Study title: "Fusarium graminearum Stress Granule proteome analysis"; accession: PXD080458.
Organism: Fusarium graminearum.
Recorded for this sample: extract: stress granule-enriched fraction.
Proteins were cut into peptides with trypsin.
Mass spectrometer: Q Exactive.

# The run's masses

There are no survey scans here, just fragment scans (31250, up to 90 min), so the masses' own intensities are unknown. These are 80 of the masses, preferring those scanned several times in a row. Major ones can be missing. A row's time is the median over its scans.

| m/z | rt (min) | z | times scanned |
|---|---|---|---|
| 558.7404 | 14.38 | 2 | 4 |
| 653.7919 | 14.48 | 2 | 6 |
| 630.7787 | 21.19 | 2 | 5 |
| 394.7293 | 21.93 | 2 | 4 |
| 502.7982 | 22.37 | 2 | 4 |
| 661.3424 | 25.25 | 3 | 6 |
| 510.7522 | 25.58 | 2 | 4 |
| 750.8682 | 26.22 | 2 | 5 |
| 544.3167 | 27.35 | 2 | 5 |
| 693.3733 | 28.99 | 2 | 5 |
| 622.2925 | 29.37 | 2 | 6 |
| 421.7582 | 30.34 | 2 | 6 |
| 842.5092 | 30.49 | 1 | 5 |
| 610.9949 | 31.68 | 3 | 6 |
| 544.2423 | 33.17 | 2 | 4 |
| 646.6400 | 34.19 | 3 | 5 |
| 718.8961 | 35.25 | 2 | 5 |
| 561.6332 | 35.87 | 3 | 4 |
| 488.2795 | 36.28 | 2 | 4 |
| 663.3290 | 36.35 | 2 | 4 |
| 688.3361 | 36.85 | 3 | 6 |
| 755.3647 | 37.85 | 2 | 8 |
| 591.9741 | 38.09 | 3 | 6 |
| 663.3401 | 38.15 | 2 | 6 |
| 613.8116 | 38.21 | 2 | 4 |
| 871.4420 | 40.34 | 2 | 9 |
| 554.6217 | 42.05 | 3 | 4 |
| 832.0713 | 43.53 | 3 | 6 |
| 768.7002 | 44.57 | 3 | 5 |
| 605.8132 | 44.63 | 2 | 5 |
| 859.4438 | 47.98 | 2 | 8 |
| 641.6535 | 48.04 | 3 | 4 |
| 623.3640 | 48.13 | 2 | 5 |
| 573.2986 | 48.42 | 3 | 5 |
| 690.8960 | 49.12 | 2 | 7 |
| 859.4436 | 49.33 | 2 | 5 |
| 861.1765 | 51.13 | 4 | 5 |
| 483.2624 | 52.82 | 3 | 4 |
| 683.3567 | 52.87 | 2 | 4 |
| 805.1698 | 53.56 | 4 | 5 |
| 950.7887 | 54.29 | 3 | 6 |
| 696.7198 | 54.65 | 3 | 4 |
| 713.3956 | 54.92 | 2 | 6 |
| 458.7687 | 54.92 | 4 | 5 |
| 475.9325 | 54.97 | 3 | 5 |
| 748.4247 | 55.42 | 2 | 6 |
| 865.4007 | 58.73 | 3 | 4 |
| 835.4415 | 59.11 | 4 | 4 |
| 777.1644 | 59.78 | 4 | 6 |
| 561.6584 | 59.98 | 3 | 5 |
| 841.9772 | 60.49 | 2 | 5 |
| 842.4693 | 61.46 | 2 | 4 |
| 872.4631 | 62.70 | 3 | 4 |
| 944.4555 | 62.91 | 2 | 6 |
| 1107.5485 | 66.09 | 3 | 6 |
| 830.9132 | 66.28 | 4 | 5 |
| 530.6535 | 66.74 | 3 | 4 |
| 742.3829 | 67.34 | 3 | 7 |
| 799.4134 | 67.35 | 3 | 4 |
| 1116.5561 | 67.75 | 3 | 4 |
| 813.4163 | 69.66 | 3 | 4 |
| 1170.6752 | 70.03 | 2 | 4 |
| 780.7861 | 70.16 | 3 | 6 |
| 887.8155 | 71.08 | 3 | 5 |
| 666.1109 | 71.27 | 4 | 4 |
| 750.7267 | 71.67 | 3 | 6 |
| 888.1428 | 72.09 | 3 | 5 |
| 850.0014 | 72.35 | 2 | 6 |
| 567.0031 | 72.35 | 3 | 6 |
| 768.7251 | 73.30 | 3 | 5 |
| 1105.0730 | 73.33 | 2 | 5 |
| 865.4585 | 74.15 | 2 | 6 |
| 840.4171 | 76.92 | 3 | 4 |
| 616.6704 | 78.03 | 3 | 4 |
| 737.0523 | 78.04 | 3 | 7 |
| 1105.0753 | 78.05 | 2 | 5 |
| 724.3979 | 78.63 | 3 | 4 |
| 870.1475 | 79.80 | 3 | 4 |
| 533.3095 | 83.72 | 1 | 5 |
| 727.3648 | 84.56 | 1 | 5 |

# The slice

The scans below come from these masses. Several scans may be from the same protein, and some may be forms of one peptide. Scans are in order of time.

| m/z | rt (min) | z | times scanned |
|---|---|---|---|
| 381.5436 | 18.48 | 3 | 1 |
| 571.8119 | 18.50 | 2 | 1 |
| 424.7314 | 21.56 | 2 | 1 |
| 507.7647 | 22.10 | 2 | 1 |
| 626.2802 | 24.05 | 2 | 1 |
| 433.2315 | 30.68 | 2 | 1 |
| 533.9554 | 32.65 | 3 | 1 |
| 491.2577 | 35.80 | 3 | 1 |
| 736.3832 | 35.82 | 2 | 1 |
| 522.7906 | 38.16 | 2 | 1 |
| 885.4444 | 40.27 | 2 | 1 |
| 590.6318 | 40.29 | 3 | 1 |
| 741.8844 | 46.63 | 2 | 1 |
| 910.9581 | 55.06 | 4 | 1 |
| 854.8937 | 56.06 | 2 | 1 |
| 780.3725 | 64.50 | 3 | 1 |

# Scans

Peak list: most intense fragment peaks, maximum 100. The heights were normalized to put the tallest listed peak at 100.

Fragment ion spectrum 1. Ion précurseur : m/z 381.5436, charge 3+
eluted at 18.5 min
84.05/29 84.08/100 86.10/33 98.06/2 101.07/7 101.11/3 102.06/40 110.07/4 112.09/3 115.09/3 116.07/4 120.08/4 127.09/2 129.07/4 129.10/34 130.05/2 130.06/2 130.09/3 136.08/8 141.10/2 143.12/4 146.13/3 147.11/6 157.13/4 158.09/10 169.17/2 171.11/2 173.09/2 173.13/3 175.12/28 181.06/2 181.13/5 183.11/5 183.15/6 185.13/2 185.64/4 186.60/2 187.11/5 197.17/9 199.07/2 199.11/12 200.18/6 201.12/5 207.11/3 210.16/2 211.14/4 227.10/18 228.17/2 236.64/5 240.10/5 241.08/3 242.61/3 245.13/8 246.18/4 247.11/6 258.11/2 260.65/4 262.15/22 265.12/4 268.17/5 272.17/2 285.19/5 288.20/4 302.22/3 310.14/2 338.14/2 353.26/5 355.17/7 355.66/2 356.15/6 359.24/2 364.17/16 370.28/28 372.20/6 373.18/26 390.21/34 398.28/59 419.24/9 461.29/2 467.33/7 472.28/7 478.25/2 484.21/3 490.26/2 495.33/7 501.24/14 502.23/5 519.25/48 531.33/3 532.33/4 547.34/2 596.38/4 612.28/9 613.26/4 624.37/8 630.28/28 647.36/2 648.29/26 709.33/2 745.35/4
Call: KVGIPEEQSR
Conf.: secure
Lower-ranked matches: nothing close
Source protein: Sphingolipid C9-methyltransferase 2 (MT2, I1RNL0, Gibberella zeae)
Fragment annotation:
ion	m/z
imm(E-H2O)	84.05
imm(K-NH3)	84.08
imm(L/I)	86.10
imm(Q)	101.07
a1	101.11
imm(E)	102.06
imm(R-NH3)	112.09
int. GI-CO	143.12
y1-NH3	158.09
int. GI	171.11
y1	175.12
y3-H2O^2+	186.60
int. PE-CO	199.11
a2	200.18
b2-H2O	210.16
b2-NH3	211.14
int. PE	227.10
b2	228.17
int. EQ-H2O	240.10
y2-NH3	245.13
int. EQ	258.11
y2	262.15
b3-NH3	268.17
b3	285.19
int. PEE-H2O	338.14
int. PEE	356.15
y6-H2O^2+	364.17
a4	370.28
y3-H2O	372.20
y6^2+	373.18
y3	390.21
b4	398.28
a5	467.33
b5	495.33
y4-H2O	501.24
y4-NH3	502.23
y4	519.25
a6	596.38
b6	624.37
y5-H2O	630.28
y5	648.29
y6	745.35

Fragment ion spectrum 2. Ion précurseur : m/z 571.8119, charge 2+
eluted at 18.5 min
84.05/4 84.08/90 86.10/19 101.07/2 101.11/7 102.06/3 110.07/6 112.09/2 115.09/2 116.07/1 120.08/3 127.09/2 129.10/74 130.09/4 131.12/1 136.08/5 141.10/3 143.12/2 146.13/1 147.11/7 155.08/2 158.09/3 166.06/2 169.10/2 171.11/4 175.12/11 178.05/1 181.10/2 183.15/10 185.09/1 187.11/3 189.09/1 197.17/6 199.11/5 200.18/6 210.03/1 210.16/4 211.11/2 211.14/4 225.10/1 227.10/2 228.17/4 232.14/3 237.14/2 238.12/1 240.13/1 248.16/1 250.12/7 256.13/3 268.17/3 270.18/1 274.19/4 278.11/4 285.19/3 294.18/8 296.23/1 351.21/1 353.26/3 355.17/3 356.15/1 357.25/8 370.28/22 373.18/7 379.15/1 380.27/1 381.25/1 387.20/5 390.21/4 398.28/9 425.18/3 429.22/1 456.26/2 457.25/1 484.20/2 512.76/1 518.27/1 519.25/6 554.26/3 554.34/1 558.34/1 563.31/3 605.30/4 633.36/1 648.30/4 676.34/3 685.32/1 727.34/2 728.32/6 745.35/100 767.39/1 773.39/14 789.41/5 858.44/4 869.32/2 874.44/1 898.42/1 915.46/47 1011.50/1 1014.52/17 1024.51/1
Same neutral mass as scan 1, in a different charge state and at about the same time. Recurring here: that scan's b3, b4, y1, y3, y4, y5, y6 and y6^2+.
Call: KVGIPEEQSR
Conf.: secure
Lower-ranked matches: nothing close
Source protein: Sphingolipid C9-methyltransferase 2 (MT2, I1RNL0, Gibberella zeae)
Fragment annotation:
ion	m/z
imm(E-H2O)	84.05
imm(K-NH3)	84.08
imm(L/I)	86.10
imm(Q)	101.07
a1	101.11
imm(E)	102.06
imm(R-NH3)	112.09
int. GI-CO	143.12
y1-NH3	158.09
int. GI	171.11
y1	175.12
int. PE-CO	199.11
a2	200.18
b2-H2O	210.16
b2-NH3	211.14
int. PE	227.10
b2	228.17
b3-NH3	268.17
int. VGI	270.18
b3	285.19
a4	370.28
y6^2+	373.18
b4-H2O	380.27
b4-NH3	381.25
y3	390.21
b4	398.28
y4	519.25
y5	648.30
y6-H2O	727.34
y6-NH3	728.32
y6	745.35
y7	858.44
y8-NH3	898.42
y8	915.46
y9	1014.52

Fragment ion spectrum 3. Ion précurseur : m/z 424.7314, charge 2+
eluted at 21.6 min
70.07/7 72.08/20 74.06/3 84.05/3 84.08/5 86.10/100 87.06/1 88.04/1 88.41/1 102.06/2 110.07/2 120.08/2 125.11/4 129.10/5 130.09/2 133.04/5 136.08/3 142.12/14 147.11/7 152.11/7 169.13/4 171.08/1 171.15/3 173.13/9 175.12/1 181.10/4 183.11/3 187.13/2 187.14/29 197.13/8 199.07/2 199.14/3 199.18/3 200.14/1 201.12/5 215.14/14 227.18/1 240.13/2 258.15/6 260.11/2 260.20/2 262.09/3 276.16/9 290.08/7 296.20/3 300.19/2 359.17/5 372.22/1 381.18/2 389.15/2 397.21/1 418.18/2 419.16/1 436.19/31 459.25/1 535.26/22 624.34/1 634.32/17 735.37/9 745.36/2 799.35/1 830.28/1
Call: LTVVC[+57.0215]EK
Conf.: secure
Lower-ranked matches: nothing close
Source protein: Sphingolipid C9-methyltransferase 2 (MT2, I1RNL0, Gibberella zeae)
Fragment annotation:
ion	m/z
imm(V)	72.08
imm(T)	74.06
imm(E-H2O)	84.05
imm(K-NH3)	84.08
imm(L/I)	86.10
imm(E)	102.06
y1-H2O	129.10
y1-NH3	130.09
imm(C(cam))	133.04
y1	147.11
int. VV-CO	171.15
int. TV-CO	173.13
int. TV-H2O	183.11
a2	187.14
b2-H2O	197.13
int. VV	199.14
int. TV	201.12
b2	215.14
y2-H2O	258.15
int. VC[+57.0215]	260.11
int. C[+57.0215]E-CO	262.09
y2	276.16
int. C[+57.0215]E	290.08
b3-H2O	296.20
int. TVV	300.19
int. VVC[+57.0215]	359.17
int. VC[+57.0215]E	389.15
y3-H2O	418.18
y3-NH3	419.16
y3	436.19
y4	535.26
y5	634.32
y6	735.37

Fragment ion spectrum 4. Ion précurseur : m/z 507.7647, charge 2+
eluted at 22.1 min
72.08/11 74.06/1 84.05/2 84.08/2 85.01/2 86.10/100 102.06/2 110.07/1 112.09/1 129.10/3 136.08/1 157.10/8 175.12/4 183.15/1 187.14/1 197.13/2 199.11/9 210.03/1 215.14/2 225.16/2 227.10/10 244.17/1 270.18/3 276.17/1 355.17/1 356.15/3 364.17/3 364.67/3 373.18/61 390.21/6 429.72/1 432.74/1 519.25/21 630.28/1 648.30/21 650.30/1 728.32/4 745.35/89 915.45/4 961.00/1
Compared with scan 1, the neutral mass is about 128.09 Da lighter. Recurring here: scan 1's y1, y3, y4, y5, y6 and y6^2+. Moved by the same mass: scan 1's b3 to 157.10 (b2 here), b4 to 270.18 (b3 here).
Call: VGIPEEQSR
Conf.: secure
Lower-ranked matches: nothing close
Source protein: Sphingolipid C9-methyltransferase 2 (MT2, I1RNL0, Gibberella zeae)
Fragment annotation:
ion	m/z
imm(V)	72.08
imm(E-H2O)	84.05
imm(L/I)	86.10
imm(E)	102.06
imm(R-NH3)	112.09
a2	129.10
b2	157.10
y1	175.12
int. PE-CO	199.11
int. PE	227.10
b3	270.18
int. PEE	356.15
y6-H2O^2+	364.17
y6-NH3^2+	364.67
y6^2+	373.18
y3	390.21
y7^2+	429.72
y4	519.25
y5-H2O	630.28
y5	648.30
y6-NH3	728.32
y6	745.35
y8	915.45

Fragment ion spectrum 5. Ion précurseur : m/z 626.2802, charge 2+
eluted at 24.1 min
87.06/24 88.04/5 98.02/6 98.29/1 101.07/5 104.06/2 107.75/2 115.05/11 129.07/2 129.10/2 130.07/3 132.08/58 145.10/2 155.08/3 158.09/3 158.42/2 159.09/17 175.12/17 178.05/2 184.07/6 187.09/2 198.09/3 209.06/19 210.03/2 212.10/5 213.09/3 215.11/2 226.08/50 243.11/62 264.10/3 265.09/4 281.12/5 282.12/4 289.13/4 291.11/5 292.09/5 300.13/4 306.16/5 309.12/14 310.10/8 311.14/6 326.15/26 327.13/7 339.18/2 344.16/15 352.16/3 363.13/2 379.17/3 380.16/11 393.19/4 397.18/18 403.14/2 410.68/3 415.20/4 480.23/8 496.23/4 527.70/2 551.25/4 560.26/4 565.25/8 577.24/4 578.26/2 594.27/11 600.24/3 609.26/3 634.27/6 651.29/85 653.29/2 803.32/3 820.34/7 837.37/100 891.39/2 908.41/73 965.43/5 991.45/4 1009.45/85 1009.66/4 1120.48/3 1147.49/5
Call: NQTAWGNSSMR
Conf.: secure
Lower-ranked matches: nothing close
Source protein: Sphingolipid C9-methyltransferase 2 (MT2, I1RNL0, Gibberella zeae)
Fragment annotation:
ion	m/z
a1	87.06
imm(Q)	101.07
y1-NH3	158.09
imm(W)	159.09
y1	175.12
a2	215.11
b2-NH3	226.08
b2	243.11
y2-NH3	289.13
y2	306.16
y6^2+	326.15
b3-NH3	327.13
b3	344.16
y3	393.19
b4-H2O	397.18
y7-NH3^2+	410.68
b4	415.20
y9-H2O^2+	496.23
y10-H2O^2+	560.26
y5-NH3	577.24
y5	594.27
y6-NH3	634.27
y6	651.29
y7-NH3	820.34
y7	837.37
y8	908.41
y9-H2O	991.45
y9	1009.45
y10-NH3	1120.48

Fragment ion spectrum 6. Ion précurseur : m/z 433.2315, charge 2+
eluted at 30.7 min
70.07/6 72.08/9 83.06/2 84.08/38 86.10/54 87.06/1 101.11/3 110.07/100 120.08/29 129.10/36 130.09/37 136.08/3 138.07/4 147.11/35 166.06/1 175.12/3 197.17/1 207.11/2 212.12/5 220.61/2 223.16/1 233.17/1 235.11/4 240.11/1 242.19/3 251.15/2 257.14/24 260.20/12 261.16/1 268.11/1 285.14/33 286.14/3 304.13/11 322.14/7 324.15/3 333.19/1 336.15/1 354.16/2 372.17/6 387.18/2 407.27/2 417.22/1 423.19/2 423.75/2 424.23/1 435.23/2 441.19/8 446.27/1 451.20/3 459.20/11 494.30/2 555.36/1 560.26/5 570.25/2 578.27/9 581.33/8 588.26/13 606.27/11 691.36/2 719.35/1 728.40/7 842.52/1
Call: HFSSFLK
Conf.: secure
Lower-ranked matches: nothing close
Source protein: Sphingolipid C9-methyltransferase 2 (MT2, I1RNL0, Gibberella zeae)
Fragment annotation:
ion	m/z
imm(K-NH3)	84.08
imm(L/I)	86.10
imm(K)	101.11
imm(H)	110.07
imm(F)	120.08
y1-H2O	129.10
y1-NH3	130.09
y1	147.11
int. FS-CO	207.11
int. FL-CO	233.17
int. FS	235.11
y2-H2O	242.19
a2	257.14
y2	260.20
int. FL	261.16
b2	285.14
int. FSS-H2O	304.13
int. FSS	322.14
b3-H2O	354.16
b3	372.17
y3	407.27
p-H2O^2+	424.23
int. SSFL	435.23
b4-H2O	441.19
b4	459.20
y4	494.30
a5	578.27
y5	581.33
b5-H2O	588.26
b5	606.27
b6	719.35
y6	728.40

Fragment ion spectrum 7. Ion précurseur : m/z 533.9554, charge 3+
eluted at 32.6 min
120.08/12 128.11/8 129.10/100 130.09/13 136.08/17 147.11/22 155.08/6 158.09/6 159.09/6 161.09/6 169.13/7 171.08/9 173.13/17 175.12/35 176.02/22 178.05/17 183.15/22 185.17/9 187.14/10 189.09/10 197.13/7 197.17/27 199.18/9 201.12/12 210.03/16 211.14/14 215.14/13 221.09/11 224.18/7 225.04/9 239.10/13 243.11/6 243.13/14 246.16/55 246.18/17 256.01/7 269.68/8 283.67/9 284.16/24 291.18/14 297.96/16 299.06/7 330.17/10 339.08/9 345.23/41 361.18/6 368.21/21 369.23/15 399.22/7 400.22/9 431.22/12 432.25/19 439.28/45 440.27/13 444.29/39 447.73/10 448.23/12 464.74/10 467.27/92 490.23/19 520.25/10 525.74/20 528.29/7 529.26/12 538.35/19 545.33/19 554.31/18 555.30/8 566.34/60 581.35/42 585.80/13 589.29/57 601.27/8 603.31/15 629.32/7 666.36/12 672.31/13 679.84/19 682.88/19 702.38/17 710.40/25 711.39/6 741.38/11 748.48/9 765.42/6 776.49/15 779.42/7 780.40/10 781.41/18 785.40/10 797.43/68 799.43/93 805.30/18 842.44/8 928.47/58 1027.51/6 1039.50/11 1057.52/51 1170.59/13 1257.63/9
Call: KITSLEMSEHVGIR
Conf.: secure
Lower-ranked matches: nothing close
Source protein: Sphingolipid C9-methyltransferase 2 (MT2, I1RNL0, Gibberella zeae)
Fragment annotation:
ion	m/z
y1-NH3	158.09
y1	175.12
b2-H2O	224.18
y5^2+	291.18
int. SLE	330.17
y3	345.23
y7^2+	399.22
int. TSLE	431.22
y4	444.29
y8^2+	464.74
y9-H2O^2+	520.25
p-NH3^3+	528.29
y9^2+	529.26
y5	581.35
y10^2+	585.80
y11^2+	629.32
y12^2+	679.84
y6	710.40
y7-H2O	779.42
y7-NH3	780.40
y7	797.43
y8	928.47
y9-H2O	1039.50
y9	1057.52
y10	1170.59
y11	1257.63

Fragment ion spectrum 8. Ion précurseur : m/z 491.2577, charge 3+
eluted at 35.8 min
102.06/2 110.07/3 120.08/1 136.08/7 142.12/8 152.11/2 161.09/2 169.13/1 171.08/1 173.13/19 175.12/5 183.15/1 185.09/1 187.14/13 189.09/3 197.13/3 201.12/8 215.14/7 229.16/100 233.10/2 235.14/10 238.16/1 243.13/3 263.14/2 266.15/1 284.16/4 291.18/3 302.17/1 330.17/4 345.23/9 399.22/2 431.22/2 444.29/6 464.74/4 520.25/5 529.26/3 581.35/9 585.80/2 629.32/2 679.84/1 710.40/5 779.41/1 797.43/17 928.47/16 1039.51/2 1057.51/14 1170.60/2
Relative to scan 7, this peptide measures about 128.09 Da lighter. The peaks in common include scan 7's y8, y8^2+, y9, y9^2+, y10, y10^2+, y11^2+ and y12^2+.
Call: ITSLEMSEHVGIR
Conf.: secure
Lower-ranked matches: nothing close
Source protein: Sphingolipid C9-methyltransferase 2 (MT2, I1RNL0, Gibberella zeae)
Fragment annotation:
ion	m/z
imm(E)	102.06
imm(H)	110.07
int. TS-CO	161.09
int. TS-H2O	171.08
int. SL-CO	173.13
y1	175.12
a2	187.14
int. TS	189.09
b2-H2O	197.13
int. SL	201.12
b2	215.14
int. LE	243.13
b3-H2O	284.16
y5^2+	291.18
b3	302.17
int. SLE	330.17
y3	345.23
y7^2+	399.22
int. TSLE	431.22
y4	444.29
y8^2+	464.74
y9-H2O^2+	520.25
y9^2+	529.26
y5	581.35
y10^2+	585.80
y11^2+	629.32
y12^2+	679.84
y6	710.40
y7-H2O	779.41
y7	797.43
y8	928.47
y9-H2O	1039.51
y9	1057.51
y10	1170.60

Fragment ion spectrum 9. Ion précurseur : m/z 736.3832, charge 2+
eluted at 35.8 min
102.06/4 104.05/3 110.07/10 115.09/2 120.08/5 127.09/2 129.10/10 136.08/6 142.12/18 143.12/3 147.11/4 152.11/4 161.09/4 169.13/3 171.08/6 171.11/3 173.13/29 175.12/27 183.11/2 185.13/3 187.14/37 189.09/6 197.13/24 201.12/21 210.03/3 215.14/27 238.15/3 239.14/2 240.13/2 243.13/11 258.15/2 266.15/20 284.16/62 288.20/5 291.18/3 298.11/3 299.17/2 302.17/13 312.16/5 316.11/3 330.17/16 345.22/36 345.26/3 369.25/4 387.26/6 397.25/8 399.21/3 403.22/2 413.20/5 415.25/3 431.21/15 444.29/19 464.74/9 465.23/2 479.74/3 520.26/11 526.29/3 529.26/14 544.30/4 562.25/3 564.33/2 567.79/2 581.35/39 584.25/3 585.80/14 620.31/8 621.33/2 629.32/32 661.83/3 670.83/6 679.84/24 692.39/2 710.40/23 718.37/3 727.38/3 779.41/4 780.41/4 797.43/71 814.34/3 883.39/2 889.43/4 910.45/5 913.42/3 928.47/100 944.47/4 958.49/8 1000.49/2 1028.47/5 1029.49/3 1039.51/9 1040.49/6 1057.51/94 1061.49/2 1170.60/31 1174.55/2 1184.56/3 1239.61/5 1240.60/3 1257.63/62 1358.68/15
Same neutral mass as scan 8, at another charge and at about the same time. The peaks in common include that scan's y8, y8^2+, y9, y9^2+, y10, y10^2+, y11^2+ and y12^2+.
Call: ITSLEMSEHVGIR
Conf.: secure
Lower-ranked matches: nothing close
Source protein: Sphingolipid C9-methyltransferase 2 (MT2, I1RNL0, Gibberella zeae)
Fragment annotation:
ion	m/z
imm(E)	102.06
imm(M)	104.05
imm(H)	110.07
int. GI-CO	143.12
int. TS-CO	161.09
int. TS-H2O	171.08
int. GI	171.11
int. SL-CO	173.13
y1	175.12
int. SL-H2O	183.11
a2	187.14
int. TS	189.09
b2-H2O	197.13
int. SL	201.12
b2	215.14
int. LE	243.13
b3-H2O	284.16
y2	288.20
b3	302.17
int. SLE-H2O	312.16
int. SLE	330.17
y3	345.22
a4	387.26
b4-H2O	397.25
y7^2+	399.21
b4	415.25
int. TSLE	431.21
y4	444.29
y8^2+	464.74
y9-H2O^2+	520.26
b5-H2O	526.29
y9^2+	529.26
b5	544.30
y5-NH3	564.33
y5	581.35
y10^2+	585.80
y11-H2O^2+	620.31
y11^2+	629.32
y12-H2O^2+	670.83
y12^2+	679.84
y6	710.40
p-H2O^2+	727.38
y7-H2O	779.41
y7-NH3	780.41
y7	797.43
y8-H2O	910.45
y8	928.47
b9	1028.47
y9-H2O	1039.51
y9-NH3	1040.49
y9	1057.51
y10	1170.60
b11	1184.56
y11-H2O	1239.61
y11-NH3	1240.60
y11	1257.63
y12	1358.68

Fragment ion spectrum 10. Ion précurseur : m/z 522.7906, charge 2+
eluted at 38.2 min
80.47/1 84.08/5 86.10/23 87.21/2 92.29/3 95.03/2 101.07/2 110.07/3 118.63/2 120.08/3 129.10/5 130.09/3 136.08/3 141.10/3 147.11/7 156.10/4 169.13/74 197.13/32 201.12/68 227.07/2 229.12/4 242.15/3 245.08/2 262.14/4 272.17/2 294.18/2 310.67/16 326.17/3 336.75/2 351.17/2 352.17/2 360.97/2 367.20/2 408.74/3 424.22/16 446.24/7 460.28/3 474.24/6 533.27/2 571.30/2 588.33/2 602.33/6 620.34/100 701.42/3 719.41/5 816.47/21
Call: DIPVPVGGYK
Conf.: secure
Lower-ranked matches: nothing close
Source protein: Sphingolipid C9-methyltransferase 2 (MT2, I1RNL0, Gibberella zeae)
Fragment annotation:
ion	m/z
imm(K-NH3)	84.08
imm(L/I)	86.10
y1-H2O	129.10
y1-NH3	130.09
imm(Y)	136.08
y1	147.11
int. PV-CO	169.13
int. PV	197.13
a2	201.12
b2	229.12
int. PVP	294.18
y6^2+	310.67
b3	326.17
y3	367.20
y8^2+	408.74
y4	424.22
int. PVGGY	474.24
y6	620.34
y7	719.41
y8	816.47

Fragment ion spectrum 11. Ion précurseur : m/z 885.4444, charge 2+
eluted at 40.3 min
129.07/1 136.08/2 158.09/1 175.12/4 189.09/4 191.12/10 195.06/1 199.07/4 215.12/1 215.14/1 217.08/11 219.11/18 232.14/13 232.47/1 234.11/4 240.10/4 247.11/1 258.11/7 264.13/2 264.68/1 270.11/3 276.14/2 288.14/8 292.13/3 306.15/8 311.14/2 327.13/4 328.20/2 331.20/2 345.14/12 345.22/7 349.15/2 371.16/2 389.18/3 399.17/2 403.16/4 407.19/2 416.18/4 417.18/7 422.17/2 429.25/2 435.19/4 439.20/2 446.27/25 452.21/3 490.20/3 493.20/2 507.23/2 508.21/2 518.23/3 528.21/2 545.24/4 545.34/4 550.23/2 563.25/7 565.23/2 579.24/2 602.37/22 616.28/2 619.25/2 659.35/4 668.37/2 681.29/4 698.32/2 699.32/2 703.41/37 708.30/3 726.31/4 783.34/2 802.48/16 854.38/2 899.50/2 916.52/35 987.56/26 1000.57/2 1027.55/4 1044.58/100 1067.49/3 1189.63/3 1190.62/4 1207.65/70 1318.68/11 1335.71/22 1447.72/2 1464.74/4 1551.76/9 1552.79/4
Call: FASEQYGANVTGVTLGR
Conf.: secure
Lower-ranked matches: nothing close
Source protein: Sphingolipid C9-methyltransferase 2 (MT2, I1RNL0, Gibberella zeae)
Fragment annotation:
ion	m/z
int. GA	129.07
imm(Y)	136.08
y1-NH3	158.09
y1	175.12
int. SE-CO	189.09
a2	191.12
int. SE-H2O	199.07
y2-NH3	215.12
int. TL	215.14
int. SE	217.08
b2	219.11
y2	232.14
int. EQ-H2O	240.10
int. EQ	258.11
int. QY-CO	264.13
b3-H2O	288.14
int. QY	292.13
b3	306.15
int. SEQ-H2O	327.13
y3-NH3	328.20
int. SEQ	345.14
y3	345.22
int. QYG	349.15
a4	407.19
int. ASEQ	416.18
b4-H2O	417.18
y4-NH3	429.25
b4	435.19
y4	446.27
int. SEQY	508.21
b5-H2O	545.24
y5	545.34
b5	563.25
y6	602.37
y13-H2O^2+	659.35
a6	698.32
y7	703.41
b6-H2O	708.30
b6	726.31
y8	802.48
b8	854.38
y9-NH3	899.50
y9	916.52
y10	987.56
y11-NH3	1027.55
y11	1044.58
b10	1067.49
y12-H2O	1189.63
y12-NH3	1190.62
y12	1207.65
y13-NH3	1318.68
y13	1335.71
y14-NH3	1447.72
y14	1464.74

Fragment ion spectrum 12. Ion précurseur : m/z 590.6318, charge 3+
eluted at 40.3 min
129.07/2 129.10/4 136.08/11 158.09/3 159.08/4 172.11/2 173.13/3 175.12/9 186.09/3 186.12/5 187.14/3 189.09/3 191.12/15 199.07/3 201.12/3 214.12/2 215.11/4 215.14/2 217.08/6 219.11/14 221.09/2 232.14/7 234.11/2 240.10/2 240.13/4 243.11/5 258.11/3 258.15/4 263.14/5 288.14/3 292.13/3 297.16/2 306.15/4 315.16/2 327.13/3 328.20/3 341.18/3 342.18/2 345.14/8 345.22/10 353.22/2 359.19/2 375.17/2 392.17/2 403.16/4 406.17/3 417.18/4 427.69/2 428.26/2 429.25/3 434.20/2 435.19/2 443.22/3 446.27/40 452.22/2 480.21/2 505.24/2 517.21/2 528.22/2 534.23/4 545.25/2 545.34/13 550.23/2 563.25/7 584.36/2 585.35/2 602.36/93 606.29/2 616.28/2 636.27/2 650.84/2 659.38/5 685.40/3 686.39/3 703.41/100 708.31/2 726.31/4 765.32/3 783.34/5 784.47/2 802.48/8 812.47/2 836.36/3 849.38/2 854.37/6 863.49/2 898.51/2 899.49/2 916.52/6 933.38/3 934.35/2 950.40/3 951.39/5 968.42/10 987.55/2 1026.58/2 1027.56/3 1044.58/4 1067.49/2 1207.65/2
The same neutral mass as scan 11, in a different charge state and at about the same time. Recurring here: scan 11's y5, y6, y7, y8, y9, y10, y11 and y12.
Call: FASEQYGANVTGVTLGR
Conf.: secure
Lower-ranked matches: nothing close
Source protein: Sphingolipid C9-methyltransferase 2 (MT2, I1RNL0, Gibberella zeae)
Fragment annotation:
ion	m/z
int. GA	129.07
imm(Y)	136.08
y1-NH3	158.09
int. AS	159.08
int. VT-CO	173.13
y1	175.12
int. AN	186.09
int. NV-CO	186.12
int. TL-CO	187.14
int. SE-CO	189.09
a2	191.12
int. SE-H2O	199.07
int. VT	201.12
int. NV	214.12
y2-NH3	215.11
int. TL	215.14
int. SE	217.08
b2	219.11
int. YG	221.09
y2	232.14
int. EQ-H2O	240.10
int. VTG-H2O	240.13
int. GAN	243.11
int. EQ	258.11
int. VTG	258.15
b3-H2O	288.14
int. QY	292.13
int. NVT-H2O	297.16
b3	306.15
int. NVT	315.16
int. SEQ-H2O	327.13
y3-NH3	328.20
int. GANV	342.18
int. SEQ	345.14
y3	345.22
int. TGVT	359.19
int. YGAN	406.17
b4-H2O	417.18
y4-H2O	428.26
y4-NH3	429.25
b4	435.19
y4	446.27
y5	545.34
b5	563.25
y6-H2O	584.36
y6	602.36
y7-H2O	685.40
y7-NH3	686.39
y7	703.41
b6-H2O	708.31
b6	726.31
b7-H2O	765.32
b7	783.34
y8-H2O	784.47
y8	802.48
b8-H2O	836.36
b8	854.37
y9-H2O	898.51
y9-NH3	899.49
y9	916.52
b9-H2O	950.40
b9-NH3	951.39
b9	968.42
y10	987.55
y11-H2O	1026.58
y11-NH3	1027.56
y11	1044.58
b10	1067.49
y12	1207.65

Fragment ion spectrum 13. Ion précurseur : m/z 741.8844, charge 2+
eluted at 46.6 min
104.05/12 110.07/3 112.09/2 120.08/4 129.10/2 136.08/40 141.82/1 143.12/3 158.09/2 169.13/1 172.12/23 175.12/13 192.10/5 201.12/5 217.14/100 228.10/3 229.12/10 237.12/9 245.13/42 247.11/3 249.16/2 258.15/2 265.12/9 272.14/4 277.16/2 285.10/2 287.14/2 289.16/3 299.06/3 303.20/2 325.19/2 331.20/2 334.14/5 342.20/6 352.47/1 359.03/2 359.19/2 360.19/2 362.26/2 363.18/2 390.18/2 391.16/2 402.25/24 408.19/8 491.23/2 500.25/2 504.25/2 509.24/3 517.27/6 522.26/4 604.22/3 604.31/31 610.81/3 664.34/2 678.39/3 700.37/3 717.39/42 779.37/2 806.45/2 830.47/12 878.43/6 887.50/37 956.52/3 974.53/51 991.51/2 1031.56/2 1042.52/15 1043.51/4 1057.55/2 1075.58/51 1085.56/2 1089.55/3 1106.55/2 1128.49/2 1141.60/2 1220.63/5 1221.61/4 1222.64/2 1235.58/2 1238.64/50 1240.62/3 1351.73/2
Call: MIYTSGIISDINR
Conf.: secure
Lower-ranked matches: nothing close
Source protein: Sphingolipid C9-methyltransferase 2 (MT2, I1RNL0, Gibberella zeae)
Fragment annotation:
ion	m/z
imm(M)	104.05
imm(R-NH3)	112.09
imm(Y)	136.08
y1-NH3	158.09
y1	175.12
int. IS	201.12
a2	217.14
int. DI	229.12
int. YT-CO	237.12
b2	245.13
int. YT-H2O	247.11
int. IY-CO	249.16
int. SGI	258.15
int. YT	265.12
y2-NH3	272.14
int. IY	277.16
y2	289.16
int. TSGI	359.19
b3-H2O	390.18
y3	402.25
b3	408.19
b4-H2O	491.23
y4-NH3	500.25
b4	509.24
y4	517.27
y5	604.31
y11-H2O^2+	610.81
y6-NH3	700.37
y6	717.39
y7	830.47
y8	887.50
y9-H2O	956.52
y9	974.53
y10	1075.58
y11-H2O	1220.63
y11-NH3	1221.61
y11	1238.64
y12	1351.73

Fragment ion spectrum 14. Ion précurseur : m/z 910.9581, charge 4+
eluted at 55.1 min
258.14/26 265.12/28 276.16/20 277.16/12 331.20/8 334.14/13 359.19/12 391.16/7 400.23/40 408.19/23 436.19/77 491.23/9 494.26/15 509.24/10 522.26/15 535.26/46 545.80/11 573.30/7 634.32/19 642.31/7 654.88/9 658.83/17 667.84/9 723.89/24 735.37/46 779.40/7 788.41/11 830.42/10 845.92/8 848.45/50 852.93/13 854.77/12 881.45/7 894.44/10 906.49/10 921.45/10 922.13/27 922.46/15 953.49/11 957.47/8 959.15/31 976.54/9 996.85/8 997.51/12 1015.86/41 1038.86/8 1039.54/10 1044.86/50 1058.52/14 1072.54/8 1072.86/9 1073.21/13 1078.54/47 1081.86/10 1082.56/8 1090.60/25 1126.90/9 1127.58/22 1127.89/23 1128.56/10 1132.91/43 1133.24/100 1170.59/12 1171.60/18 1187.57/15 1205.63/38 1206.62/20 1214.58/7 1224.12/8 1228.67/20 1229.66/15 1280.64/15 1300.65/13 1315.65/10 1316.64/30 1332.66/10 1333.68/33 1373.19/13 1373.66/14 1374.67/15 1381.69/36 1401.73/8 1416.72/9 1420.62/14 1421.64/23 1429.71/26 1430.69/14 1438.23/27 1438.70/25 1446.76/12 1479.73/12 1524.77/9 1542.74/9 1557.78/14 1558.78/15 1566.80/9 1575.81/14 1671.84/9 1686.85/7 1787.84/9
Compared with scan 3, the neutral mass is about 2792.36 Da heavier. Recurring here: scan 3's y2, y3, y4, y5 and y6.
Call: MIYTSGIISDINREETLEELQDNKLTVVC[+57.0215]EK
Conf.: secure
Lower-ranked matches: nothing close
Source protein: Sphingolipid C9-methyltransferase 2 (MT2, I1RNL0, Gibberella zeae)
Fragment annotation:
ion	m/z
y2-H2O	258.14
int. YT	265.12
y2	276.16
int. IY	277.16
int. TSGI	359.19
b3	408.19
y3	436.19
b4-H2O	491.23
b4	509.24
y4	535.26
y9^2+	545.80
y5	634.32
y11-NH3^2+	658.83
y12^2+	723.89
y6	735.37
y13-H2O^2+	779.40
y13^2+	788.41
y7	848.45
y14^2+	852.93
y23^3+	921.45
y24^3+	959.15
y8	976.54
y25^3+	996.85
y26^3+	1015.86
y27^3+	1044.86
y28^3+	1078.54
y9	1090.60
y29^3+	1132.91
y29^3+ 13C	1133.24
y30^3+	1170.59
y10	1205.63
y20^2+	1224.12
y21^2+	1280.64
y11-H2O	1315.65
y11-NH3	1316.64
y11	1333.68
y23^2+	1381.69
y12-NH3	1429.71
y24^2+	1438.23
y12	1446.76
y13-H2O	1557.78
y13-NH3	1558.78
y27^2+	1566.80
y13	1575.81
y14-H2O	1686.85

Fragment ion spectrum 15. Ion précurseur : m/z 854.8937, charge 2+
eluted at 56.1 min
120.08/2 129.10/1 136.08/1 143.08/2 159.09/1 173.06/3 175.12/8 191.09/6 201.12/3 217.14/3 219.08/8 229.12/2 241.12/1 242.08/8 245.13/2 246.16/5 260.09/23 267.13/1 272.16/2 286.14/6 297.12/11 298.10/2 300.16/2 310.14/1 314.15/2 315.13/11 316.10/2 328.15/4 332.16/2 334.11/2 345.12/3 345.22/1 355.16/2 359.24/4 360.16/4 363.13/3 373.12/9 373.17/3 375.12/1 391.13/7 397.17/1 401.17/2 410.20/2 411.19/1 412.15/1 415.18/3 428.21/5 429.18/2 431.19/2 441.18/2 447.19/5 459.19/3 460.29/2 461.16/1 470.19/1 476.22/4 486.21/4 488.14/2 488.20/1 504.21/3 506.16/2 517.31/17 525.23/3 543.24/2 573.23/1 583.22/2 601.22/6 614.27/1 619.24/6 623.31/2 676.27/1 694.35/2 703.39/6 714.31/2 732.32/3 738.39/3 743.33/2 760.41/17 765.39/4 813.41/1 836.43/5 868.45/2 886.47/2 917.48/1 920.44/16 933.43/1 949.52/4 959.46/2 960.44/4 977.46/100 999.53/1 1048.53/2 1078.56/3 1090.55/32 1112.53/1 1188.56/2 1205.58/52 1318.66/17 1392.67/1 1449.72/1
Call: GDSMLDIGC[+57.0215]GWGTLAR
Conf.: secure
Lower-ranked matches: nothing close
Source protein: Sphingolipid C9-methyltransferase 2 (MT2, I1RNL0, Gibberella zeae)
Fragment annotation:
ion	m/z
imm(W)	159.09
b2	173.06
y1	175.12
int. SM-CO	191.09
int. LD-CO	201.12
int. ML-CO	217.14
int. SM	219.08
int. LD	229.12
b3-H2O	242.08
int. ML	245.13
y2	246.16
b3	260.09
int. GTL	272.16
int. DIG	286.14
int. SML-H2O	314.15
int. DSM-H2O	316.10
int. SML	332.16
int. DSM	334.11
y3	359.24
int. MLD	360.16
a4	363.13
b4-H2O	373.12
b4	391.13
int. DSML	447.19
y4	460.29
int. GC[+57.0215]GW	461.16
a5	476.22
b5	504.21
y5	517.31
b6-H2O	601.22
b6	619.24
y6	703.39
b7-H2O	714.31
b7	732.32
y7	760.41
y8	920.44
y9-H2O	959.46
y9-NH3	960.44
y9	977.46
y10	1090.55
y11-NH3	1188.56
y11	1205.58
y12	1318.66

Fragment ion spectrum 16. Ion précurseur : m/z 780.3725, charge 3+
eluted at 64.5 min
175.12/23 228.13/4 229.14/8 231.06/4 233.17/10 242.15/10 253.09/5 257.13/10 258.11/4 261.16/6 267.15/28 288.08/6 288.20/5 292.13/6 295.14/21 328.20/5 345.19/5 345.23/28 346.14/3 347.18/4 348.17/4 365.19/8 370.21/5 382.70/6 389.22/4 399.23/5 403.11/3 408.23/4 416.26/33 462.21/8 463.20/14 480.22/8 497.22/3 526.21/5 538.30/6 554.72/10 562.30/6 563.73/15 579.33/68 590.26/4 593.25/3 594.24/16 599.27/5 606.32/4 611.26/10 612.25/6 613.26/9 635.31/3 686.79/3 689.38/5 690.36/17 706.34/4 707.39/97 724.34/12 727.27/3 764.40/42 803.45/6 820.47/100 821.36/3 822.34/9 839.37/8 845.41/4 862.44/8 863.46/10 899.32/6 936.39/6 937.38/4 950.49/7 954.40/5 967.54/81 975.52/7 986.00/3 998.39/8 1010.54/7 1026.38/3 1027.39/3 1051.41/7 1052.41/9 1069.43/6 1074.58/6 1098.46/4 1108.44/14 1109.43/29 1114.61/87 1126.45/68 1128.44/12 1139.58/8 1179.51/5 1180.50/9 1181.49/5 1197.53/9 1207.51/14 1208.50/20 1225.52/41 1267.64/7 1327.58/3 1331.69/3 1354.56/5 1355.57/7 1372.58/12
Call: QVHDMLDDDGVFFLQYAGIR
Conf.: secure
Lower-ranked matches: nothing close
Source protein: Sphingolipid C9-methyltransferase 2 (MT2, I1RNL0, Gibberella zeae)
Fragment annotation:
ion	m/z
y1	175.12
b2	228.13
int. DD	231.06
int. FL-CO	233.17
int. LQ	242.15
int. HD	253.09
int. FL	261.16
int. FF-CO	267.15
int. DDG	288.08
y2	288.20
int. QY	292.13
int. FF	295.14
y3-NH3	328.20
y3	345.23
b3-H2O	347.18
b3-NH3	348.17
b3	365.19
int. FLQ	389.22
y4-NH3	399.23
int. DDDG	403.11
int. FFL	408.23
y4	416.26
b4-H2O	462.21
b4-NH3	463.20
b4	480.22
int. HDML	497.22
b9-H2O^2+	526.21
b10-H2O^2+	554.72
y5-NH3	562.30
b10^2+	563.73
y5	579.33
b5-H2O	593.25
b5-NH3	594.24
b5	611.26
b11^2+	613.26
b12^2+	686.79
y6-NH3	690.36
b6-H2O	706.34
y6	707.39
b6	724.34
y7	820.47
b7-H2O	821.36
b7-NH3	822.34
b7	839.37
b8-H2O	936.39
b8-NH3	937.38
b8	954.40
y8	967.54
b9-H2O	1051.41
b9-H2O 13C	1052.41
b9	1069.43
a10	1098.46
b10-H2O	1108.44
b10-NH3	1109.43
y9	1114.61
b10	1126.45
a11	1197.53
b11-H2O	1207.51
b11-NH3	1208.50
b11	1225.52
b12-NH3	1355.57
b12	1372.58
Likely interfering peptide: KDEVYLNLVQEFVPETVYR (3+, m/z 781.07): y4 538.30, b5 635.31, y6 764.40, b7 862.44, b8 975.52, y8 1010.54, b9 1074.58, y10 1267.64, b11 1331.69

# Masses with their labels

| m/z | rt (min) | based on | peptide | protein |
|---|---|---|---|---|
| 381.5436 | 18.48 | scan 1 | KVGIPEEQSR | MT2 |
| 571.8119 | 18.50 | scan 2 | KVGIPEEQSR | MT2 |
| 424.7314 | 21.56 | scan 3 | LTVVC[+57.0215]EK | MT2 |
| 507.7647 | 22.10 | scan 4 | VGIPEEQSR | MT2 |
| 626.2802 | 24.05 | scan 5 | NQTAWGNSSMR | MT2 |
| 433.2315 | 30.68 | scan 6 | HFSSFLK | MT2 |
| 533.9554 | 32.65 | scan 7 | KITSLEMSEHVGIR | MT2 |
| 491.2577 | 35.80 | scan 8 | ITSLEMSEHVGIR | MT2 |
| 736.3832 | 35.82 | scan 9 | ITSLEMSEHVGIR | MT2 |
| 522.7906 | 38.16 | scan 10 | DIPVPVGGYK | MT2 |
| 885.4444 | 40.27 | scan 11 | FASEQYGANVTGVTLGR | MT2 |
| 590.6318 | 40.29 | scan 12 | FASEQYGANVTGVTLGR | MT2 |
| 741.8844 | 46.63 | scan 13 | MIYTSGIISDINR | MT2 |
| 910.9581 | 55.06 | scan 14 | MIYTSGIISDINREETLEELQDNKLTVVC[+57.0215]EK | MT2 |
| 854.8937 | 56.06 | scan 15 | GDSMLDIGC[+57.0215]GWGTLAR | MT2 |
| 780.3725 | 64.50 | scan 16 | QVHDMLDDDGVFFLQYAGIR | MT2 |

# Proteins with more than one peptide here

- Scans 1, 2, 3, 4, 5, 6, 7, 8, 9, 10, 11, 12, 13, 14, 15 and 16: 13 peptides of Sphingolipid C9-methyltransferase 2 (MT2, I1RNL0, Gibberella zeae). These scans cover residues 223-253, 259-312 and 320-370 of its 521 residues.